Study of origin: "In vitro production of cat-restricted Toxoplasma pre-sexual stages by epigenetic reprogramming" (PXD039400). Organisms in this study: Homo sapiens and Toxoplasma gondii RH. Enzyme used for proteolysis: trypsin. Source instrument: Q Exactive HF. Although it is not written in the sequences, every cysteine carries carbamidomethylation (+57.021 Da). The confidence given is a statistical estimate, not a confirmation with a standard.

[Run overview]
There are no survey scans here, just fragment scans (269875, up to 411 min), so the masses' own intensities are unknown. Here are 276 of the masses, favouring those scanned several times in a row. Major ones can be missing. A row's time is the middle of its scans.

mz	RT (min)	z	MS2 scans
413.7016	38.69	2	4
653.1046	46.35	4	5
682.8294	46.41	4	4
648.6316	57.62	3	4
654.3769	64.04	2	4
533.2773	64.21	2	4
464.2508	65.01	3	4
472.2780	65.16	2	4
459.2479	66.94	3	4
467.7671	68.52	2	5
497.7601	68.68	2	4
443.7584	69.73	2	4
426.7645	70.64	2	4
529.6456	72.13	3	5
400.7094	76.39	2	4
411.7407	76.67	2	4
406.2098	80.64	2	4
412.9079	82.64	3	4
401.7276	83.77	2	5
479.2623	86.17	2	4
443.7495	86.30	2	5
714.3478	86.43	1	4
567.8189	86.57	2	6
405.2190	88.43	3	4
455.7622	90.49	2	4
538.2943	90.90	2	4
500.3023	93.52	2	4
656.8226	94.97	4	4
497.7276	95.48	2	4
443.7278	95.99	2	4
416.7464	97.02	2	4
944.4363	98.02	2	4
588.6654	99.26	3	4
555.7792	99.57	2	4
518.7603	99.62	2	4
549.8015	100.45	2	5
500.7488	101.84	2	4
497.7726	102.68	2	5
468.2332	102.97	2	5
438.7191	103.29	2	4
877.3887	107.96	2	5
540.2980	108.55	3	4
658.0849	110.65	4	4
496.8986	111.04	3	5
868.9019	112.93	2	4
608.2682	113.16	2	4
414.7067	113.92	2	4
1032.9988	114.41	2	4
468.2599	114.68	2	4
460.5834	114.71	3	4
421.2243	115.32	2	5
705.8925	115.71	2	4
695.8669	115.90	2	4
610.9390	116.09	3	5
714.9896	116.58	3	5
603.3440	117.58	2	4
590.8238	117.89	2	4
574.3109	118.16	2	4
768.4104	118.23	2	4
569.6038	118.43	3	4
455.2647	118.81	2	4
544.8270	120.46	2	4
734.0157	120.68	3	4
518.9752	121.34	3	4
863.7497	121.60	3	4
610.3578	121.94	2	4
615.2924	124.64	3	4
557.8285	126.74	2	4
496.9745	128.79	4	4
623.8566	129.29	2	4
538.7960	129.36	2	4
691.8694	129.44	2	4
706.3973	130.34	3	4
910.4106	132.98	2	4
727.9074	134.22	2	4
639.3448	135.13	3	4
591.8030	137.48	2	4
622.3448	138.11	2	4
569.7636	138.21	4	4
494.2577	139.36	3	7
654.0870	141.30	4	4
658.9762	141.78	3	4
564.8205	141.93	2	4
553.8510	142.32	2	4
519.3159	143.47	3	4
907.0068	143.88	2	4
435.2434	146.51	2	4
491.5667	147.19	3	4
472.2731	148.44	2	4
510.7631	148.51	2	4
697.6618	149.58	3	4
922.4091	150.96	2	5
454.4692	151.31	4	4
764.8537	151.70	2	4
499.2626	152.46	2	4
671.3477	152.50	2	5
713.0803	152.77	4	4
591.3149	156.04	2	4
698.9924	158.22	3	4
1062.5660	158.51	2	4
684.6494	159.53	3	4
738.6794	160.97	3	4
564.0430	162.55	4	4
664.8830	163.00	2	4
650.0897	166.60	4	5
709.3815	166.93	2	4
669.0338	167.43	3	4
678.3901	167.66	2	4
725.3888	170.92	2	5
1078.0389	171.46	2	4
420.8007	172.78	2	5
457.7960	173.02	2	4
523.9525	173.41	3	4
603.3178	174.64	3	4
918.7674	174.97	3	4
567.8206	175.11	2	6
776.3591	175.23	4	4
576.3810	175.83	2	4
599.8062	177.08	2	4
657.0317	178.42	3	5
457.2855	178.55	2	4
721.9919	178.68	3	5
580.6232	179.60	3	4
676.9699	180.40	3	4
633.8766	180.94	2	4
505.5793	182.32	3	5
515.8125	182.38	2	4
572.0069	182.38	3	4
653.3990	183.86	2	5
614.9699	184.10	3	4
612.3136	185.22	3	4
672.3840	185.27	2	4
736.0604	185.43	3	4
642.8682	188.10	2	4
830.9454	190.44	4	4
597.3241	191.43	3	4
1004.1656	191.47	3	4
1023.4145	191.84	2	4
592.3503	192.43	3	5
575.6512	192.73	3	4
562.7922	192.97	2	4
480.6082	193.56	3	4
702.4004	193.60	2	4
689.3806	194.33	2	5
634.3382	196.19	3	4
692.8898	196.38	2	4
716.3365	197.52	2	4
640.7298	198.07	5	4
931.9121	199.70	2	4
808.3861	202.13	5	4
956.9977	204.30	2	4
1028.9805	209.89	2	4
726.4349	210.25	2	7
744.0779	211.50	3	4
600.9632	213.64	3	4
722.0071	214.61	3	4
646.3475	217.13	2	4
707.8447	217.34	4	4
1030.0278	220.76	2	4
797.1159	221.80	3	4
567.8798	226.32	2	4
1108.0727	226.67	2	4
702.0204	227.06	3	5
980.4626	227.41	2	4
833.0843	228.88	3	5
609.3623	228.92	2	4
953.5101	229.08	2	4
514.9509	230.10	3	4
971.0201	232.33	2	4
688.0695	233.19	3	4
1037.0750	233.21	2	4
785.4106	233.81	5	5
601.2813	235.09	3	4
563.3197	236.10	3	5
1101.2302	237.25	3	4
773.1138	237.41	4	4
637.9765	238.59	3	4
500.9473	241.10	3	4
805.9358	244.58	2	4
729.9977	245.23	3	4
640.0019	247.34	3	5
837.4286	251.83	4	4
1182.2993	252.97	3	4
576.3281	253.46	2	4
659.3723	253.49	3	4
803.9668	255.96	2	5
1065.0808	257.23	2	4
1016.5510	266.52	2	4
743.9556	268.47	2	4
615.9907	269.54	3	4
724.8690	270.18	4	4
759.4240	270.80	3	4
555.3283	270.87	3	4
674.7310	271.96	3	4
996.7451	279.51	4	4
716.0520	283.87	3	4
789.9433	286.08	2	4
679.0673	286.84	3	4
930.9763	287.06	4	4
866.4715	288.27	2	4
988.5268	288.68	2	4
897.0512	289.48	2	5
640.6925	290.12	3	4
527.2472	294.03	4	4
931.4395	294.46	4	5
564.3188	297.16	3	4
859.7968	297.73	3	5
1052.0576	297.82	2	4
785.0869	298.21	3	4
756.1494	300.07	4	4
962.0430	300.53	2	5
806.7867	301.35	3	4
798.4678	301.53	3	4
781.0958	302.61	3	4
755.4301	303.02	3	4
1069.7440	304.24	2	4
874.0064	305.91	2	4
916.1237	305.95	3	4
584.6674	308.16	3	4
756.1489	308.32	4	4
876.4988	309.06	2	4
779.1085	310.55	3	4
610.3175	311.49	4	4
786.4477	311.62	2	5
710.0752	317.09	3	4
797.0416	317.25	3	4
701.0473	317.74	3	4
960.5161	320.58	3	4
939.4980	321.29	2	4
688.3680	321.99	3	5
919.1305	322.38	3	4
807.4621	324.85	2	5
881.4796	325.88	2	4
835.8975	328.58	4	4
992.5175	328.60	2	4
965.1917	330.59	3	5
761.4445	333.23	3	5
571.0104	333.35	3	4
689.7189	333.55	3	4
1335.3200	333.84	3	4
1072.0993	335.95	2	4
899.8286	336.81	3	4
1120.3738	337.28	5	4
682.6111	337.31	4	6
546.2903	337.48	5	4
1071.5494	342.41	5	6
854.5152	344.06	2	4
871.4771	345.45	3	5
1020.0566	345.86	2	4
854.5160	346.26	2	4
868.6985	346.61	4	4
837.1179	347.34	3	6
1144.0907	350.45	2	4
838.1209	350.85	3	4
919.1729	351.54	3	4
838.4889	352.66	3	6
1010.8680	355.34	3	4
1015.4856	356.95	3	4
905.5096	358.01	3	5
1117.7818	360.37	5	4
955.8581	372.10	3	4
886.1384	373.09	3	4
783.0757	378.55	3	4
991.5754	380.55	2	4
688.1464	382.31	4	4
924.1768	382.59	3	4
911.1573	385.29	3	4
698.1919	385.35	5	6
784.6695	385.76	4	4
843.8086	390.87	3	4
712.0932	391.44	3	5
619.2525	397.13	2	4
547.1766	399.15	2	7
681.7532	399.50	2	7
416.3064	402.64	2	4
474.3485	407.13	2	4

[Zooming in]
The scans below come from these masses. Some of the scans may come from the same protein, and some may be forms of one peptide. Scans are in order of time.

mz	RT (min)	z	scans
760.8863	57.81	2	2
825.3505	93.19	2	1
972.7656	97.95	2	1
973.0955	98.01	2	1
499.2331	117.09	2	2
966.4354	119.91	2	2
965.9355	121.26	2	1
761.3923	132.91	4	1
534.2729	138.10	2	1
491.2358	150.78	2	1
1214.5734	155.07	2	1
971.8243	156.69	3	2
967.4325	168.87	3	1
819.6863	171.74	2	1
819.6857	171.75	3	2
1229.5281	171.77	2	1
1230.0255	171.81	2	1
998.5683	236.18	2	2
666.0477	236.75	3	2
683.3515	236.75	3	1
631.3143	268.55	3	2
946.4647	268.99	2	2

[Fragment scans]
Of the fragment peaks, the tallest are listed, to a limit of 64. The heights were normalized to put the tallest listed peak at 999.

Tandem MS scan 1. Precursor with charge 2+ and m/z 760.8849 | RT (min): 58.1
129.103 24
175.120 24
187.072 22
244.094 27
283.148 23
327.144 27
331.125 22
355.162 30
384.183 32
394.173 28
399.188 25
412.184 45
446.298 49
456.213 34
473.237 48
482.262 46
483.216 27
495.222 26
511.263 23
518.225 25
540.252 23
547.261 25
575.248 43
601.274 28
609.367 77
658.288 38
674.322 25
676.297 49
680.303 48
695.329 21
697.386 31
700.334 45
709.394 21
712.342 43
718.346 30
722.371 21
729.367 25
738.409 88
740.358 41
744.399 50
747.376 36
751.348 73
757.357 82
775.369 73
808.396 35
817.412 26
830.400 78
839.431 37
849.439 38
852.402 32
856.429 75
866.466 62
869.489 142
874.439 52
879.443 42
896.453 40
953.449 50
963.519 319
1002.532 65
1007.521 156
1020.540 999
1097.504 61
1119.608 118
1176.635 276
Plausible peptides:
* ASGEGVGPQEYTVVK: almost certain
From: leucine--tRNA ligase (TGVEG_292080, V4ZJI5, Toxoplasma gondii)
Annotated peaks: y4 (446.30); y5 +Y (609.37); y6 +E (738.41); y7 +Q (866.47); y8 +P (963.52); y8++ (482.26); y9 +G (1020.54); y10 +V (1119.61); y11 +G (1176.64); y1-H2O (129.10); y7-NH3 (849.44); y9-H2O (1002.53); b6-H2O (483.22); b7-H2O (540.25); GE internal (187.07); GEG internal (244.09); SGEG internal (331.13); PQE internal (355.16); GPQE internal (412.18); PQEY internal (518.23); PQEYTV internal (718.35)

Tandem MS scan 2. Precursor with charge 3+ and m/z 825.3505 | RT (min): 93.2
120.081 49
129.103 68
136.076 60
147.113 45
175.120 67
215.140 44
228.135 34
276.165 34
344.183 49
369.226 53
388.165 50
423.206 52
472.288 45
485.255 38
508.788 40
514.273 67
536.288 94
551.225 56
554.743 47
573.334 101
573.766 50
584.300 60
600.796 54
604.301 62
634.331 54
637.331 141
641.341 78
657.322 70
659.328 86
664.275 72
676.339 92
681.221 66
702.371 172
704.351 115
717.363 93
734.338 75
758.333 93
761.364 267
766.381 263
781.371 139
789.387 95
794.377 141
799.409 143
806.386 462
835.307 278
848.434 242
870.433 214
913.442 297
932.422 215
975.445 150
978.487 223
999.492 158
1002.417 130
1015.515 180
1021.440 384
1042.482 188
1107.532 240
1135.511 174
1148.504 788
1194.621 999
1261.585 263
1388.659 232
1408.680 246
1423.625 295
Plausible peptides:
* AEEGDGGAQAAESEEEFETLM(+15.99)TR via the M+1 peak: highly likely
From: leucine--tRNA ligase (TGVEG_292080, V4ZJI5, Toxoplasma gondii)
Annotated peaks: y1 +R (175.12); y2 +T (276.17); y3 +M(+15.99) (423.21); y4 +L (536.29); y5 +T (637.33); y6 +E (766.38); y7 +F (913.44); y8 +E (1042.48); y4-CH4SO (472.29); y5-CH4SO (573.33); y8-CH4SO (978.49); y9-CH4SO (1107.53); Imm-F (120.08)

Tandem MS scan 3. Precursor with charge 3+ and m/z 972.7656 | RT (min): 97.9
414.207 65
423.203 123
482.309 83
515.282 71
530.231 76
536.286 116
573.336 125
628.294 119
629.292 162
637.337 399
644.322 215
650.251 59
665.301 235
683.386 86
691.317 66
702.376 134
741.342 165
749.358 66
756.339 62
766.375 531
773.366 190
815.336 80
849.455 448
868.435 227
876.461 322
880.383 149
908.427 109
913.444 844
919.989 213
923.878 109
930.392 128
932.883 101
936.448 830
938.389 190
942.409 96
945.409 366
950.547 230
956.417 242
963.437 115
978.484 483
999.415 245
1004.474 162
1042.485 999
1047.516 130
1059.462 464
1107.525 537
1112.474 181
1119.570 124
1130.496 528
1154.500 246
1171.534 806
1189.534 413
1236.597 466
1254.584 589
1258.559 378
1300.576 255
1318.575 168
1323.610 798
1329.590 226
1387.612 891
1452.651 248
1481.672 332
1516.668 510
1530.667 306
Plausible peptides:
* SLDKAEEGDGGAQAAESEEEFETLM(+15.99)TR: almost certain
From: leucine--tRNA ligase (TGVEG_292080, V4ZJI5, Toxoplasma gondii)
Annotated peaks: y3 +M(+15.99)TR (423.20); y4 +L (536.29); y5 +T (637.34); y6 +E (766.38); y7 +F (913.44); y8 +E (1042.49); y9 +E (1171.53); y10 +E (1300.58); y11 +S (1387.61); y12 +E (1516.67); b5 (515.28); b6 +E (644.32); b7 +E (773.37); b9 +GD (945.41); b11 +GG (1059.46); b11++ (530.23); b12 +A (1130.50); b13 +Q (1258.56); b14 +A (1329.59); b14++ (665.30); y5-CH4SO (573.34); y6-CH4SO (702.38); y6-NH3 (749.36); y8-CH4SO (978.48); y9-CH4SO (1107.53); y9-NH3 (1154.50); y11-CH4SO (1323.61); y12-CH4SO (1452.65); b7-NH3 (756.34); b12-H2O (1112.47)

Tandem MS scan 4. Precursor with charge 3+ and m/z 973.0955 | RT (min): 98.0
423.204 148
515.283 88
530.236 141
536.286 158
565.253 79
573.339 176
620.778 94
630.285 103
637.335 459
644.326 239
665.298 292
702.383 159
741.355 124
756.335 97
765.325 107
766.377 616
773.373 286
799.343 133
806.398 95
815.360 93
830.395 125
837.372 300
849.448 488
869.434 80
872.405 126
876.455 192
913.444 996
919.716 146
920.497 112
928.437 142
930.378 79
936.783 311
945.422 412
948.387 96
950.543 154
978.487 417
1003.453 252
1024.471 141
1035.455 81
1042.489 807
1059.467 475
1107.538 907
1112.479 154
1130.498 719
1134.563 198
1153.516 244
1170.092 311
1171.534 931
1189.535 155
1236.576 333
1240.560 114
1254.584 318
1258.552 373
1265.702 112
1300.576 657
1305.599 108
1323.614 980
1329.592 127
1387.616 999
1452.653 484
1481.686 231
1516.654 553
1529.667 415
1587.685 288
Plausible peptides:
* SLDKAEEGDGGAQAAESEEEFETLM(+15.99)TR via the M+1 peak: almost certain
From: leucine--tRNA ligase (TGVEG_292080, V4ZJI5, Toxoplasma gondii)
Annotated peaks: y3 +M(+15.99)TR (423.20); y4 +L (536.29); y5 +T (637.34); y6 +E (766.38); y7 +F (913.44); y8 +E (1042.49); y9 +E (1171.53); y10 +E (1300.58); y11 +S (1387.62); y12 +E (1516.65); y13 +A (1587.69); b5 (515.28); b6 +E (644.33); b7 +E (773.37); b8 +G (830.40); b9 +D (945.42); b11 +GG (1059.47); b11++ (530.24); b12 +A (1130.50); b13 +Q (1258.55); b14 +A (1329.59); b14++ (665.30); b16 +AE (1529.67); y5-CH4SO (573.34); y6-CH4SO (702.38); y7-CH4SO (849.45); y8-CH4SO (978.49); y8-H2O (1024.47); y9-CH4SO (1107.54); y9-H2O (1153.52); y10-CH4SO (1236.58); y11-CH4SO (1323.61); y12-CH4SO (1452.65); b7-NH3 (756.34); b12-H2O (1112.48); b13-H2O (1240.56); b13-H2O++ (620.78)

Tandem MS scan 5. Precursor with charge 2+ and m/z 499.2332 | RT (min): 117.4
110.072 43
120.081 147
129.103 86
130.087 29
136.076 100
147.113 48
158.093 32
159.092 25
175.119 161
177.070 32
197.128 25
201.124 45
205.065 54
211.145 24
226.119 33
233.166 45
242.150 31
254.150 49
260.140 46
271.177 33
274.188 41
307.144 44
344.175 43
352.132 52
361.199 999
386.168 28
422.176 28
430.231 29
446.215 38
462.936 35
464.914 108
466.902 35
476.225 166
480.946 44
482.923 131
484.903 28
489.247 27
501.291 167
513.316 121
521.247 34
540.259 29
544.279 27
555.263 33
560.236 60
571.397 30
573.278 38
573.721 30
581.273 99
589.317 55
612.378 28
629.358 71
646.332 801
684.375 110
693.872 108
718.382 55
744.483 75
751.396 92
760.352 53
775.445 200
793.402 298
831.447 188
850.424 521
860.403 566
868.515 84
Plausible peptides:
* M(+15.99)GFGIDWR: almost certain
From: leucine--tRNA ligase (TGVEG_292080, V4ZJI5, Toxoplasma gondii)
Annotated peaks: y1 +R (175.12); y2 +W (361.20); y3 +D (476.23); y5 +GI (646.33); y6 +F (793.40); y7 +G (850.42); b2 +M(+15.99)G (205.07); b3 +F (352.13); y1-NH3 (158.09); y2-NH3 (344.18); a2 (177.07); Imm-F (120.08); Imm-W (159.09)

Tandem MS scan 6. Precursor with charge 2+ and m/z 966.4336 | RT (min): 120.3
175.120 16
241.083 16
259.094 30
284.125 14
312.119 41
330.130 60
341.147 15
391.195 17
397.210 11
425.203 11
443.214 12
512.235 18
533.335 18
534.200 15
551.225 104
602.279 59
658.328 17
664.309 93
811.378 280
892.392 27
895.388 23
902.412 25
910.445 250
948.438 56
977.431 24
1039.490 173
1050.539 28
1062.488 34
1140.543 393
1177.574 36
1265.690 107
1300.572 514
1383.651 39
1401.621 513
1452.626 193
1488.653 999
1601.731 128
Plausible peptides:
* EEALSTCTEVFICSER via the M+1 peak: almost certain
From: leucine--tRNA ligase (TGVEG_292080, V4ZJI5, Toxoplasma gondii)
Annotated peaks: y1 +R (175.12); y3 +SE (391.20); y4 +C (551.23); y5 +I (664.31); y6 +F (811.38); y7 +V (910.45); y8 +E (1039.49); y9 +T (1140.54); y10 +C (1300.57); y11 +T (1401.62); y12 +S (1488.65); y13 +L (1601.73); b2 +EE (259.09); b3 +A (330.13); b4 +L (443.21); y4-NH3 (534.20); b2-H2O (241.08); b3-H2O (312.12); b4-H2O (425.20); b5-H2O (512.24)

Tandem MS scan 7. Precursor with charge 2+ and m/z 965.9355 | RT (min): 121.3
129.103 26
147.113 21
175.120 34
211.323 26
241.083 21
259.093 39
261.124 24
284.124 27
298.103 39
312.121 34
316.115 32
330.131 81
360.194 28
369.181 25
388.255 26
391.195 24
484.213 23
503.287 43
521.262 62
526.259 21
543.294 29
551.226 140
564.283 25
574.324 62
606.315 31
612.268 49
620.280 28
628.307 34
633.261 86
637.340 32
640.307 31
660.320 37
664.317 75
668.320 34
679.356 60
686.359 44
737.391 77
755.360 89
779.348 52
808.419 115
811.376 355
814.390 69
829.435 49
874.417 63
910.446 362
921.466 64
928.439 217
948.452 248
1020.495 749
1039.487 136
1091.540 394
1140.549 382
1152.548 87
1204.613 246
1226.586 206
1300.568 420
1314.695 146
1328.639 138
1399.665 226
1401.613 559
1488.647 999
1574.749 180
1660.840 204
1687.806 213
Plausible peptides:
* EEALSTCTEVFICSER: almost certain
From: leucine--tRNA ligase (TGVEG_292080, V4ZJI5, Toxoplasma gondii)
Annotated peaks: y1 +R (175.12); y3 +SE (391.20); y4 +C (551.23); y5 +I (664.32); y6 +F (811.38); y7 +V (910.45); y8 +E (1039.49); y9 +T (1140.55); y10 +C (1300.57); y11 +T (1401.61); y12 +S (1488.65); b2 +EE (259.09); b3 +A (330.13); b2-H2O (241.08); b3-H2O (312.12)

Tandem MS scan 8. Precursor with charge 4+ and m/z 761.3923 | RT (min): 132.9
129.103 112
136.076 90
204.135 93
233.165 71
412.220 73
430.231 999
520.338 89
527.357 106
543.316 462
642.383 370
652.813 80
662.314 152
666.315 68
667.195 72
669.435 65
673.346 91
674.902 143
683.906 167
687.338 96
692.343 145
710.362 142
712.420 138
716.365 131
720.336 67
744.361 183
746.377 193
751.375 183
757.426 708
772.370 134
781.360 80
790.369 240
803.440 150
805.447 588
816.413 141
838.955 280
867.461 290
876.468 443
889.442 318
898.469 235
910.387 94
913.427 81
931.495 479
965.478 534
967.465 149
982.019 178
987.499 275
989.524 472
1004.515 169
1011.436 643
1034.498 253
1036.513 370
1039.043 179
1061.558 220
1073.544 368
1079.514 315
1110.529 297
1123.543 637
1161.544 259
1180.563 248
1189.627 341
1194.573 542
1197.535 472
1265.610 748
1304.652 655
Plausible peptides:
* KVSLVAATLRPETM(+15.99)YGQTNCYVLPEGK via the M+1 peak: almost certain
From: leucine--tRNA ligase (TGVEG_292080, V4ZJI5, Toxoplasma gondii)
Annotated peaks: y2 +GK (204.14); y4 +PE (430.23); y5 +L (543.32); y6 +V (642.38); y7 +Y (805.45); y8 +C (965.48); y9 +N (1079.51); y10 +T (1180.56); y18+++ (720.34); b5 (527.36); b7 +AA (669.44); b10++ +TLR (520.34); b13++ +PET (683.91); b14++ +M(+15.99) (757.43); b15++ +Y (838.96); b16++ +G (867.46); b17++ +Q (931.50); b18++ +T (982.02); b19++ +N (1039.04); b20+++ +C (746.38); y1-H2O (129.10); y4-H2O (412.22); b13-H2O++ (674.90); b20-NH3++ (1110.53); Imm-Y (136.08)

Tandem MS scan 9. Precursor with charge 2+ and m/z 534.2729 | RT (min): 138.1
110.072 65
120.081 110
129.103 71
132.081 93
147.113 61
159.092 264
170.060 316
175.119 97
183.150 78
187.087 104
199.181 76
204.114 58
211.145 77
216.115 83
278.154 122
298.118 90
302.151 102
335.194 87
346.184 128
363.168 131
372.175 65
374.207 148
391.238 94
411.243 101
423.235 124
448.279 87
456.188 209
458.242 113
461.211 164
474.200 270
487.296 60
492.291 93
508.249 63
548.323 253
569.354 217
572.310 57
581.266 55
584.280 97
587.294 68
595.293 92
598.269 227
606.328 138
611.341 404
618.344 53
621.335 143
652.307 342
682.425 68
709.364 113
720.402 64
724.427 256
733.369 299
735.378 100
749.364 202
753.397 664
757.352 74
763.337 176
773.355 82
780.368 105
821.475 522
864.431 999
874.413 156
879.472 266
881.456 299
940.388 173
Plausible peptides:
* WQFNTLMK: almost certain
From: leucine--tRNA ligase (TGVEG_292080, V4ZJI5, Toxoplasma gondii)
Annotated peaks: y1 +K (147.11); y2 +M (278.15); y3 +L (391.24); y4 +T (492.29); y5 +N (606.33); y6 +F (753.40); y7 +Q (881.46); y1-H2O (129.10); y7-NH3 (864.43); b2-NH3 (298.12); FNT internal (363.17); Imm-F (120.08); Imm-W (159.09)
Probable co-eluting peptide: RPSENLGQVLFGER (3+, m/z 534.62): y1 (175.12); y4 (508.25); b5 (584.28); y5 (621.34); y6 (720.40)

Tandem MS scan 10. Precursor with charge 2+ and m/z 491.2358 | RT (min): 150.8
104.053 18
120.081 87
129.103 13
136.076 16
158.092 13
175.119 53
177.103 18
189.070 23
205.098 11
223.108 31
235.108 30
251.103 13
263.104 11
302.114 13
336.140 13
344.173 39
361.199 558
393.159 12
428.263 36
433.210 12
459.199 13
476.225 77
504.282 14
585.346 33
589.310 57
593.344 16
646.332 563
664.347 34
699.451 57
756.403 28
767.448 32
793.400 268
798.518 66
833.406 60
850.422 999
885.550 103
Relative to scan 5, the neutral mass is about 15.99 Da lighter. The peaks in common include that scan's y1, y2, y3, y5, y6 and y7. Moved by the same mass: scan 5's b2 to 189.07, b3 to 336.14.
Plausible peptides:
* MGFGIDWR: almost certain
From: leucine--tRNA ligase (TGVEG_292080, V4ZJI5, Toxoplasma gondii)
Annotated peaks: y1 +R (175.12); y2 +W (361.20); y3 +D (476.23); y4 +I (589.31); y5 +G (646.33); y6 +F (793.40); y7 +G (850.42); b2 +MG (189.07); b3 +F (336.14); b4 +G (393.16); y1-NH3 (158.09); y2-NH3 (344.17); y3-NH3 (459.20); GF-CO internal (177.10); GF internal (205.10); DW internal (302.11); FGID internal (433.21); Imm-M (104.05); Imm-F (120.08)

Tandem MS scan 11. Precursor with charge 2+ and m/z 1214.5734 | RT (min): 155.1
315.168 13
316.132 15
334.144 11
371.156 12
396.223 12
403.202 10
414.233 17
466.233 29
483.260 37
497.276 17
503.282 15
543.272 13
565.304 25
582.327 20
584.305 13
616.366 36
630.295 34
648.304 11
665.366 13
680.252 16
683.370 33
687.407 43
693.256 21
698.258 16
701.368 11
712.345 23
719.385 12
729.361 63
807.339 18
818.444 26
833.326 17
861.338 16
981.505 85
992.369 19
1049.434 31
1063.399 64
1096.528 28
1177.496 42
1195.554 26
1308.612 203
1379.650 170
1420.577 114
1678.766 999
Plausible peptides:
* GTGVVM(+15.99)SVPSDAPDDYMALQDIK via the M+3 peak: almost certain
From: leucine--tRNA ligase (TGVEG_292080, V4ZJI5, Toxoplasma gondii)
Annotated peaks: y4 (503.28); y5 +L (616.37); y6 +A (687.41); y7 +M (818.44); y8 +Y (981.51); y9 +D (1096.53); y11 +PD (1308.61); y12 +A (1379.65); y15 +PSD (1678.77); b4 (315.17); b5 +V (414.23); b7 +M(+15.99)S (648.30); b5-H2O (396.22); b7-CH4SO (584.31); b7-H2O (630.30); b8-CH4SO (683.37); b8-H2O (729.36); VM(+15.99)S-H2O internal (316.13); VM(+15.99)S internal (334.14); PSDA internal (371.16); GVVM(+15.99) internal (403.20); PDDYMA internal (693.26)

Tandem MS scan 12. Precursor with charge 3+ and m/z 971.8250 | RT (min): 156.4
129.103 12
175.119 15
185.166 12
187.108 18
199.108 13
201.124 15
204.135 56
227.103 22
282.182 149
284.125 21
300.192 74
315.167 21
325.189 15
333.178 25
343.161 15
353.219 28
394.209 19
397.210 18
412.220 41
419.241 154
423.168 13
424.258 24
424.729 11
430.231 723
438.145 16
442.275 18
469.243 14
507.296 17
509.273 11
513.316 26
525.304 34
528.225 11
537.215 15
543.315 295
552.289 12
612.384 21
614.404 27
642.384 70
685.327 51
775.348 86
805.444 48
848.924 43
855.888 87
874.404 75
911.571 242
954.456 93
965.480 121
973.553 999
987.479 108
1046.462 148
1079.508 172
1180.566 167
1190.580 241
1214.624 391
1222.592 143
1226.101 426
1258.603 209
Plausible peptides:
* VSLVAATLRPETM(+15.99)YGQTNCYVLPEGK: almost certain
From: leucine--tRNA ligase (TGVEG_292080, V4ZJI5, Toxoplasma gondii)
Annotated peaks: y2 +GK (204.14); y3 +E (333.18); y4 +P (430.23); y5 +L (543.32); y7 +YV (805.44); y8 +C (965.48); y10 +TN (1180.57); y21++ (1222.59); b2 +VS (187.11); b3 +L (300.19); b7 (642.38); b9 +LR (911.57); y1-H2O (129.10); y3-H2O (315.17); y4-H2O (412.22); y5-H2O (525.30); y21-CH4SO++ (1190.58); b3-H2O (282.18); PE-CO internal (199.11); SL internal (201.12); PE internal (227.10); PEG internal (284.13); LPEG internal (397.21); CYV internal (423.17); NCY internal (438.15); ATLR internal (442.28); NCYV internal (537.22)

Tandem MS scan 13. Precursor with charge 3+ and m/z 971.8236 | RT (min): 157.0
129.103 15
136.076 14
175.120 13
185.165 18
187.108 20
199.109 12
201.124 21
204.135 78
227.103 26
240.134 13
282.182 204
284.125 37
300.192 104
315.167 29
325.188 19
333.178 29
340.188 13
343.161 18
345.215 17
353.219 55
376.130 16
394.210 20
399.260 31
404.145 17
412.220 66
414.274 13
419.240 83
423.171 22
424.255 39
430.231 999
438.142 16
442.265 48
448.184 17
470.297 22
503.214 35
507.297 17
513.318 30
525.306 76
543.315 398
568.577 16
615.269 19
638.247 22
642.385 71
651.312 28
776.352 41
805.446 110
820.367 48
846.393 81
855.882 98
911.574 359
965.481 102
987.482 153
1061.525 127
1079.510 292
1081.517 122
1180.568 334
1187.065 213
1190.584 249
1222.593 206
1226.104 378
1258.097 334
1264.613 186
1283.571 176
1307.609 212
The same precursor as scan 12. Recurring here: scan 12's y2, y3, y4, y5, y7, y8, y10 and y21++.
Plausible peptides:
* VSLVAATLRPETM(+15.99)YGQTNCYVLPEGK: almost certain
From: leucine--tRNA ligase (TGVEG_292080, V4ZJI5, Toxoplasma gondii)
Annotated peaks: y2 +GK (204.14); y3 +E (333.18); y4 +P (430.23); y5 +L (543.32); y7 +YV (805.45); y8 +C (965.48); y9 +N (1079.51); y10 +T (1180.57); y20++ (1187.07); y21++ +A (1222.59); y22++ +A (1258.10); b2 +VS (187.11); b3 +L (300.19); b4 +V (399.26); b5 +A (470.30); b7 +AT (642.39); b9 +LR (911.57); y1-H2O (129.10); y3-H2O (315.17); y4-H2O (412.22); y5-H2O (525.31); y21-CH4SO++ (1190.58); y22-CH4SO++ (1226.10); b3-H2O (282.18); PE-CO internal (199.11); SL internal (201.12); PE internal (227.10); PEG internal (284.13); LPE internal (340.19); TNC internal (376.13); CYV internal (423.17); NCY internal (438.14); PETM(+15.99)Y internal (638.25); Imm-Y (136.08)

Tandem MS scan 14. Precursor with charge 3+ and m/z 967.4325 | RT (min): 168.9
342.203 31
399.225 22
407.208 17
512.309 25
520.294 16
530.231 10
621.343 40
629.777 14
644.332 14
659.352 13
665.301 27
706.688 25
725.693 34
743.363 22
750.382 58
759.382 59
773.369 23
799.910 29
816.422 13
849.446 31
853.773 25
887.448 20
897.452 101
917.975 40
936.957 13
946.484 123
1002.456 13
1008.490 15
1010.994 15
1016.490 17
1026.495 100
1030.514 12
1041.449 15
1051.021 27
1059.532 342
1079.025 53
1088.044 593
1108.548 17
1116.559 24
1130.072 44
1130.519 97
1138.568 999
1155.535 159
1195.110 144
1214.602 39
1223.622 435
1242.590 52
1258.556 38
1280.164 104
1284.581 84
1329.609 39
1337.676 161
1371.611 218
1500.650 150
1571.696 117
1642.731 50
Relative to scan 3, this peptide measures about 16.00 Da lighter. Recurring here: that scan's b6, b7, b11++, b13, b14 and b14++. Shifted by that mass: that scan's y3 to 407.21, y4 to 520.29, y5 to 621.34, y6 to 750.38, y7 to 897.45.
Plausible peptides:
* SLDKAEEGDGGAQAAESEEEFETLMTR: almost certain
From: leucine--tRNA ligase (TGVEG_292080, V4ZJI5, Toxoplasma gondii)
Annotated peaks: y3 +MTR (407.21); y4 +L (520.29); y5 +T (621.34); y6 +E (750.38); y7 +F (897.45); y8 +E (1026.50); y9 +E (1155.54); y10 +E (1284.58); y11 +S (1371.61); y12 +E (1500.65); y13 +A (1571.70); y14 +A (1642.73); b6 (644.33); b7 +E (773.37); b11++ (530.23); b13 +AQ (1258.56); b13++ (629.78); b14 +A (1329.61); b14++ (665.30); y8-H2O (1008.49); b11-H2O (1041.45)

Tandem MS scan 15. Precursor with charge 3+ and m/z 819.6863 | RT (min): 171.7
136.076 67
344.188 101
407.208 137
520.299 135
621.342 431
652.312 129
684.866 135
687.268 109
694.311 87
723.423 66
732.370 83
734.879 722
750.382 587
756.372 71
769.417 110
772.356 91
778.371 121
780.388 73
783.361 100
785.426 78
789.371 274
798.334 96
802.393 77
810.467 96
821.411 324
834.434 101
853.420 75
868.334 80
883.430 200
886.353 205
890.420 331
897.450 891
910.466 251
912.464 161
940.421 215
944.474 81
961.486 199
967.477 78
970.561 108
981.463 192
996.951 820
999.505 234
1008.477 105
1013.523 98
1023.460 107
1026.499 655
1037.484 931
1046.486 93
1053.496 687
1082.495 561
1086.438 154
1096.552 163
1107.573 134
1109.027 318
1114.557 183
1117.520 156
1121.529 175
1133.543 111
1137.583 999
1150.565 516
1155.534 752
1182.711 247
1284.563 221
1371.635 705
Relative to scan 14, the neutral mass is about 443.24 Da lighter. The peaks in common include scan 14's y4, y5, y6, y7, y8, y9, y10 and y11. Shifted by that mass: scan 14's b14 to 886.35 (b10 here).
Plausible peptides:
* AEEGDGGAQAAESEEEFETLMTR: almost certain
From: leucine--tRNA ligase (TGVEG_292080, V4ZJI5, Toxoplasma gondii)
Annotated peaks: y3 +MTR (407.21); y4 +L (520.30); y5 +T (621.34); y6 +E (750.38); y7 +F (897.45); y8 +E (1026.50); y9 +E (1155.53); y10 +E (1284.56); y11 +S (1371.64); b8 (687.27); b10 +QA (886.35); b12 +AE (1086.44); y6-H2O (732.37); y8-H2O (1008.48); b10-H2O (868.33)

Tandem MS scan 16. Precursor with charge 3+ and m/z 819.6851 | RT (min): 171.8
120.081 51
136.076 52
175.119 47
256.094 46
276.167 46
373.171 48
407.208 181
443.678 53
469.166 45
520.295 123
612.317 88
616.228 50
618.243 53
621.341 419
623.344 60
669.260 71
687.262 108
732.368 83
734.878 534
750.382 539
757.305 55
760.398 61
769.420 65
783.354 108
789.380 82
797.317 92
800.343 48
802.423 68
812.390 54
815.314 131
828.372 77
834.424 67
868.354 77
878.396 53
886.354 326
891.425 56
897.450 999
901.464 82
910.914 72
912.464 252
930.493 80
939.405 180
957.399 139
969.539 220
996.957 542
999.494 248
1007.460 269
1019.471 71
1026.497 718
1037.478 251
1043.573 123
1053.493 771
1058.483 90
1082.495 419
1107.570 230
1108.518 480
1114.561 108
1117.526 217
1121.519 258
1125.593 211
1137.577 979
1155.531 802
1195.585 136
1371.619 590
The same precursor as scan 15 and at about the same time. Recurring here: scan 15's y3, y4, y5, y6, y7, y8, y9 and y11.
Plausible peptides:
* AEEGDGGAQAAESEEEFETLMTR: almost certain
From: leucine--tRNA ligase (TGVEG_292080, V4ZJI5, Toxoplasma gondii)
Annotated peaks: y1 +R (175.12); y2 +T (276.17); y3 +M (407.21); y4 +L (520.30); y5 +T (621.34); y6 +E (750.38); y7 +F (897.45); y8 +E (1026.50); y9 +E (1155.53); y11 +SE (1371.62); b7 (616.23); b8 +A (687.26); b9 +Q (815.31); b10 +A (886.35); b11 +A (957.40); y6-H2O (732.37); b8-H2O (669.26); b9-H2O (797.32); b10-H2O (868.35); Imm-F (120.08)

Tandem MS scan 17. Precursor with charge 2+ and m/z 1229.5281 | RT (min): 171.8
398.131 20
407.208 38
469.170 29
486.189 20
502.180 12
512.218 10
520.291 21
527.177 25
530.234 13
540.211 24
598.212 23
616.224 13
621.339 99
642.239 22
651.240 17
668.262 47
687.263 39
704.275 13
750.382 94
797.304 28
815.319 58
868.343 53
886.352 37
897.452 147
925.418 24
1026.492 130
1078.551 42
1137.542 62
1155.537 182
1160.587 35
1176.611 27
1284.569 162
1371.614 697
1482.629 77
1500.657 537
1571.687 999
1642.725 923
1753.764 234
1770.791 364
Plausible peptides:
* AEEGDGGAQAAESEEEFETLMTR via the M+1 peak: almost certain
From: leucine--tRNA ligase (TGVEG_292080, V4ZJI5, Toxoplasma gondii)
Annotated peaks: y3 +MTR (407.21); y4 +L (520.29); y5 +T (621.34); y6 +E (750.38); y7 +F (897.45); y8 +E (1026.49); y9 +E (1155.54); y10 +E (1284.57); y11 +S (1371.61); y12 +E (1500.66); y13 +A (1571.69); y14 +A (1642.73); y15 +Q (1770.79); b5 (502.18); b7 +GG (616.22); b8 +A (687.26); b9 +Q (815.32); b10 +A (886.35); y15-NH3 (1753.76); b7-H2O (598.21); b9-H2O (797.30); b10-H2O (868.34)

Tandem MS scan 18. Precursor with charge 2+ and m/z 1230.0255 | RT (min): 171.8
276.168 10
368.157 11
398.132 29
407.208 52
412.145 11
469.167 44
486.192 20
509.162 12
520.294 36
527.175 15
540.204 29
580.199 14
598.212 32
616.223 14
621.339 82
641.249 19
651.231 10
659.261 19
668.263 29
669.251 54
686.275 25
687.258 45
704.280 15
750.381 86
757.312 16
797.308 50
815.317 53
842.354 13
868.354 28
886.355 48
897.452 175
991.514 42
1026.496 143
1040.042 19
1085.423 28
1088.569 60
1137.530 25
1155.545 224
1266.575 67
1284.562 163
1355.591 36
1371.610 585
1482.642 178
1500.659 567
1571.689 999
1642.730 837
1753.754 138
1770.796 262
Plausible peptides:
* AEEGDGGAQAAESEEEFETLMTR via the M+2 peak: almost certain
From: leucine--tRNA ligase (TGVEG_292080, V4ZJI5, Toxoplasma gondii)
Annotated peaks: y2 +TR (276.17); y3 +M (407.21); y4 +L (520.29); y5 +T (621.34); y6 +E (750.38); y7 +F (897.45); y8 +E (1026.50); y9 +E (1155.55); y11 +SE (1371.61); y12 +E (1500.66); y13 +A (1571.69); y14 +A (1642.73); y15 +Q (1770.80); b7 (616.22); b8 +A (687.26); b9 +Q (815.32); b10 +A (886.36); y9-H2O (1137.53); y10-H2O (1266.58); y12-H2O (1482.64); y15-NH3 (1753.75); b7-H2O (598.21); b8-H2O (669.25); b9-H2O (797.31); b10-H2O (868.35); a8 (659.26)

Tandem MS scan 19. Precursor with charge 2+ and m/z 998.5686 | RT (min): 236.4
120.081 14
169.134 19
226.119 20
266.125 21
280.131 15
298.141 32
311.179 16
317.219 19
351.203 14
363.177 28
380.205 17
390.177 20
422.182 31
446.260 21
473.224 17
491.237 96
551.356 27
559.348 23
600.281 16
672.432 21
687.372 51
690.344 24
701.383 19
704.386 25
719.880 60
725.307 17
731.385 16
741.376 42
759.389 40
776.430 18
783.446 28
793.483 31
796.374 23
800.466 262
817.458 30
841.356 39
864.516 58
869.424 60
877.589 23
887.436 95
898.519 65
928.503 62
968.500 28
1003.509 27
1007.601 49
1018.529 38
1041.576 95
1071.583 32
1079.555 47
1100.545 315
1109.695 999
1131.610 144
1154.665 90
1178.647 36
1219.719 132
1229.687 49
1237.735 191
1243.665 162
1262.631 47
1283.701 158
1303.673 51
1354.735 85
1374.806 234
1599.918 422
Plausible peptides:
* EAPVPQHQPLVQLLEAVK: almost certain
From: leucine--tRNA ligase (TGVEG_292080, V4ZJI5, Toxoplasma gondii)
Annotated peaks: y3 +AVK (317.22); y4 +E (446.26); y5 +L (559.35); y6 +L (672.43); y10 (1109.70); y11 +Q (1237.74); y12 +H (1374.81); y14 +PQ (1599.92); y14++ (800.47); y16++ +PV (898.52); b3 +EAP (298.14); b7 (759.39); b8 +Q (887.44); y7-NH3 (783.45); y11-H2O (1219.72); b3-H2O (280.13); b7-H2O (741.38); b8-H2O (869.42); b10-H2O (1079.56); b11-H2O (1178.65); a7 (731.39); PQ internal (226.12); QH internal (266.13); PQH internal (363.18); PQHQ internal (491.24); PLVQL internal (551.36)

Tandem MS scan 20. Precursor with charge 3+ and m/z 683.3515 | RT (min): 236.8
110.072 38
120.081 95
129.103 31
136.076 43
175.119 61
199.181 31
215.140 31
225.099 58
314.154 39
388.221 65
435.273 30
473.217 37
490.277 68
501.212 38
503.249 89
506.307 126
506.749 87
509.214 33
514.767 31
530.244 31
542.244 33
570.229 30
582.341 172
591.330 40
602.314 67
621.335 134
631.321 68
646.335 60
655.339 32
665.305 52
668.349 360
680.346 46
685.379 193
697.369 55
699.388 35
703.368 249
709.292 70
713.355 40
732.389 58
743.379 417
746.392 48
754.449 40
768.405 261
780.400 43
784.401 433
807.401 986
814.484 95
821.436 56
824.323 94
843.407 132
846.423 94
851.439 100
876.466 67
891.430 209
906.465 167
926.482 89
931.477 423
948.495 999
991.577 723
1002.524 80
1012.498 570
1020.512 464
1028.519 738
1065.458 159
Plausible peptides:
* RSFVTTDVNPFYDAFIR: almost certain
From: leucine--tRNA ligase (TGVEG_292080, V4ZJI5, Toxoplasma gondii)
Annotated peaks: y1 +R (175.12); y3 +FI (435.27); y4 +A (506.31); y5 +D (621.34); y6 +Y (784.40); y7 +F (931.48); y8 +P (1028.52); y8++ (514.77); b4 (490.28); b5 +T (591.33); b7 +TD (807.40); b8 +V (906.47); b9 +N (1020.51); Imm-F (120.08); Imm-Y (136.08)
Probable co-eluting peptide: FGIVEGLMTTVHAM(+15.99)TANQLTVDGPSK (4+, m/z 684.10): y4 (388.22); y5 (503.25); y6 (602.31); y7 (703.37)

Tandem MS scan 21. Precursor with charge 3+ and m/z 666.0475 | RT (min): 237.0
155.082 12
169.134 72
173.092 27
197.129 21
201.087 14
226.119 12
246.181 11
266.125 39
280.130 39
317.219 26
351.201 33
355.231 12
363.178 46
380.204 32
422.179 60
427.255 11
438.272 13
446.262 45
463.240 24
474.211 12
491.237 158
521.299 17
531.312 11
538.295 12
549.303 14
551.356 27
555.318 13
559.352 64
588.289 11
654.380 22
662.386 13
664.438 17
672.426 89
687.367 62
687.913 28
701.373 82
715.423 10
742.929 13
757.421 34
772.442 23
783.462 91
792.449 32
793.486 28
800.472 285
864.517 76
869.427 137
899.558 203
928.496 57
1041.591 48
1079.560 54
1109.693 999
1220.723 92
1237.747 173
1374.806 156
The same neutral mass as scan 19, at another charge. The peaks in common include that scan's y3, y4, y5, y6, y10, y11 and y12.
Plausible peptides:
* EAPVPQHQPLVQLLEAVK: almost certain
From: leucine--tRNA ligase (TGVEG_292080, V4ZJI5, Toxoplasma gondii)
Annotated peaks: y2 +VK (246.18); y3 +A (317.22); y4 +E (446.26); y5 +L (559.35); y6 +L (672.43); y7 +Q (800.47); y8 +V (899.56); y10 +PL (1109.69); y11 +Q (1237.75); y12 +H (1374.81); y12++ (687.91); b2 +EA (201.09); y7-NH3 (783.46); y11-NH3 (1220.72); y13-H2O++ (742.93); b3-H2O (280.13); b8-H2O (869.43); b10-H2O (1079.56); a2 (173.09); PV-CO internal (169.13); PV internal (197.13); PQ internal (226.12); QH internal (266.13); PQH internal (363.18); LLEA internal (427.26); QPLV internal (438.27); PQHQ internal (491.24); PLVQL internal (551.36); PQHQP internal (588.29); PLVQLL internal (664.44); PQHQPL internal (701.37)

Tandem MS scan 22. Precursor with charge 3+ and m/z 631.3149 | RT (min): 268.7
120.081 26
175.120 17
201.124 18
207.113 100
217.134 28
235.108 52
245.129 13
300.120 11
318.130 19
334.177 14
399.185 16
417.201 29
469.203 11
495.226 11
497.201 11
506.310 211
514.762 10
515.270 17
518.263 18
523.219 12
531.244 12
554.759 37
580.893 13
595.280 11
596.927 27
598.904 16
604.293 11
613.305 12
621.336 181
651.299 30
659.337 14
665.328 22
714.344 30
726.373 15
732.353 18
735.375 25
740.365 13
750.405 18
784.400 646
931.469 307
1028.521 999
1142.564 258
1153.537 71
Against scan 20, this peptide measures about 156.11 Da lighter. Shared peaks include scan 20's y1, y4, y5, y6, y7, y8 and y8++. Moved by the same mass: that scan's b4 to 334.18 (b3 here), b7 to 651.30 (b6 here).
Plausible peptides:
* SFVTTDVNPFYDAFIR: almost certain
From: leucine--tRNA ligase (TGVEG_292080, V4ZJI5, Toxoplasma gondii)
Annotated peaks: y1 +R (175.12); y4 +AFI (506.31); y5 +D (621.34); y6 +Y (784.40); y7 +F (931.47); y8 +P (1028.52); y8++ (514.76); y9 +N (1142.56); b2 +SF (235.11); b3 +V (334.18); b6 +TTD (651.30); b5-H2O (518.26); b7-H2O (732.35); a2 (207.11); VT internal (201.12); PF-CO internal (217.13); PF internal (245.13); TTD-H2O internal (300.12); TTD internal (318.13); VTTD internal (417.20); FYDA internal (497.20); PFYD internal (523.22); Imm-F (120.08)

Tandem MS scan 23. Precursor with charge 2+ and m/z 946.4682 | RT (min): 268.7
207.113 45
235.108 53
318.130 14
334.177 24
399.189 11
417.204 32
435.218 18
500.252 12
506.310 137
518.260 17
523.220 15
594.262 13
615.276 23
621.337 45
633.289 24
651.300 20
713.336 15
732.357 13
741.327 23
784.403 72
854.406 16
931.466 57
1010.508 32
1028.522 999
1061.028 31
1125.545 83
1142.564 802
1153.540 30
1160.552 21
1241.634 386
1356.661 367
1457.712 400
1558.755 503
Same neutral mass as scan 22, in a different charge state and at about the same time. Shared peaks include that scan's b3, b6, y4, y5, y6, y7, y8 and y9.
Plausible peptides:
* SFVTTDVNPFYDAFIR: almost certain
From: leucine--tRNA ligase (TGVEG_292080, V4ZJI5, Toxoplasma gondii)
Annotated peaks: y4 (506.31); y5 +D (621.34); y6 +Y (784.40); y7 +F (931.47); y8 +P (1028.52); y9 +N (1142.56); y10 +V (1241.63); y11 +D (1356.66); y12 +T (1457.71); y13 +T (1558.76); b2 +SF (235.11); b3 +V (334.18); b6 +TTD (651.30); y8-H2O (1010.51); y9-NH3 (1125.55); b5-H2O (518.26); b6-H2O (633.29); b7-H2O (732.36); a2 (207.11); TTD internal (318.13); PFYD internal (523.22); PFYDAF internal (741.33)

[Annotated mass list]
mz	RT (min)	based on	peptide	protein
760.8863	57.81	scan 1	ASGEGVGPQEYTVVK	leucine--tRNA ligase (V4ZJI5)
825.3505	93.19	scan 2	AEEGDGGAQAAESEEEFETLM(+15.99)TR via the M+1 peak	leucine--tRNA ligase (V4ZJI5)
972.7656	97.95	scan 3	SLDKAEEGDGGAQAAESEEEFETLM(+15.99)TR	leucine--tRNA ligase (V4ZJI5)
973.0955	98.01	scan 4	SLDKAEEGDGGAQAAESEEEFETLM(+15.99)TR via the M+1 peak	leucine--tRNA ligase (V4ZJI5)
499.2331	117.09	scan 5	M(+15.99)GFGIDWR	leucine--tRNA ligase (V4ZJI5)
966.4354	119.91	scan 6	EEALSTCTEVFICSER via the M+1 peak	leucine--tRNA ligase (V4ZJI5)
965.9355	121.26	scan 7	EEALSTCTEVFICSER	leucine--tRNA ligase (V4ZJI5)
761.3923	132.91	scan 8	KVSLVAATLRPETM(+15.99)YGQTNCYVLPEGK via the M+1 peak	leucine--tRNA ligase (V4ZJI5)
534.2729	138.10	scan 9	WQFNTLMK	leucine--tRNA ligase (V4ZJI5)
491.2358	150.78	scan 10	MGFGIDWR	leucine--tRNA ligase (V4ZJI5)
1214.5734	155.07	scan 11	GTGVVM(+15.99)SVPSDAPDDYMALQDIK via the M+3 peak	leucine--tRNA ligase (V4ZJI5)
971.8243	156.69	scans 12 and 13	VSLVAATLRPETM(+15.99)YGQTNCYVLPEGK	leucine--tRNA ligase (V4ZJI5)
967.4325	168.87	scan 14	SLDKAEEGDGGAQAAESEEEFETLMTR	leucine--tRNA ligase (V4ZJI5)
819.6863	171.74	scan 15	AEEGDGGAQAAESEEEFETLMTR	leucine--tRNA ligase (V4ZJI5)
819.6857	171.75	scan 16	AEEGDGGAQAAESEEEFETLMTR	leucine--tRNA ligase (V4ZJI5)
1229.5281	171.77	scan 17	AEEGDGGAQAAESEEEFETLMTR via the M+1 peak	leucine--tRNA ligase (V4ZJI5)
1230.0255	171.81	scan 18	AEEGDGGAQAAESEEEFETLMTR via the M+2 peak	leucine--tRNA ligase (V4ZJI5)
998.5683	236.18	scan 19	EAPVPQHQPLVQLLEAVK	leucine--tRNA ligase (V4ZJI5)
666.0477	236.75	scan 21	EAPVPQHQPLVQLLEAVK	leucine--tRNA ligase (V4ZJI5)
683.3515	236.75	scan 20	RSFVTTDVNPFYDAFIR	leucine--tRNA ligase (V4ZJI5)
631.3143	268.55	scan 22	SFVTTDVNPFYDAFIR	leucine--tRNA ligase (V4ZJI5)
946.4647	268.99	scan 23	SFVTTDVNPFYDAFIR	leucine--tRNA ligase (V4ZJI5)

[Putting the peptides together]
- Scans 1, 2, 3, 4, 5, 6, 7, 8, 9, 10, 11, 12, 13, 14, 15, 16, 17, 18, 19, 20, 21, 22 and 23: 12 peptides of leucine--tRNA ligase (TGVEG_292080, V4ZJI5, Toxoplasma gondii). These scans cover residues 302-334, 361-375, 385-402, 408-434, 447-489 and 553-575 of its 1261 residues.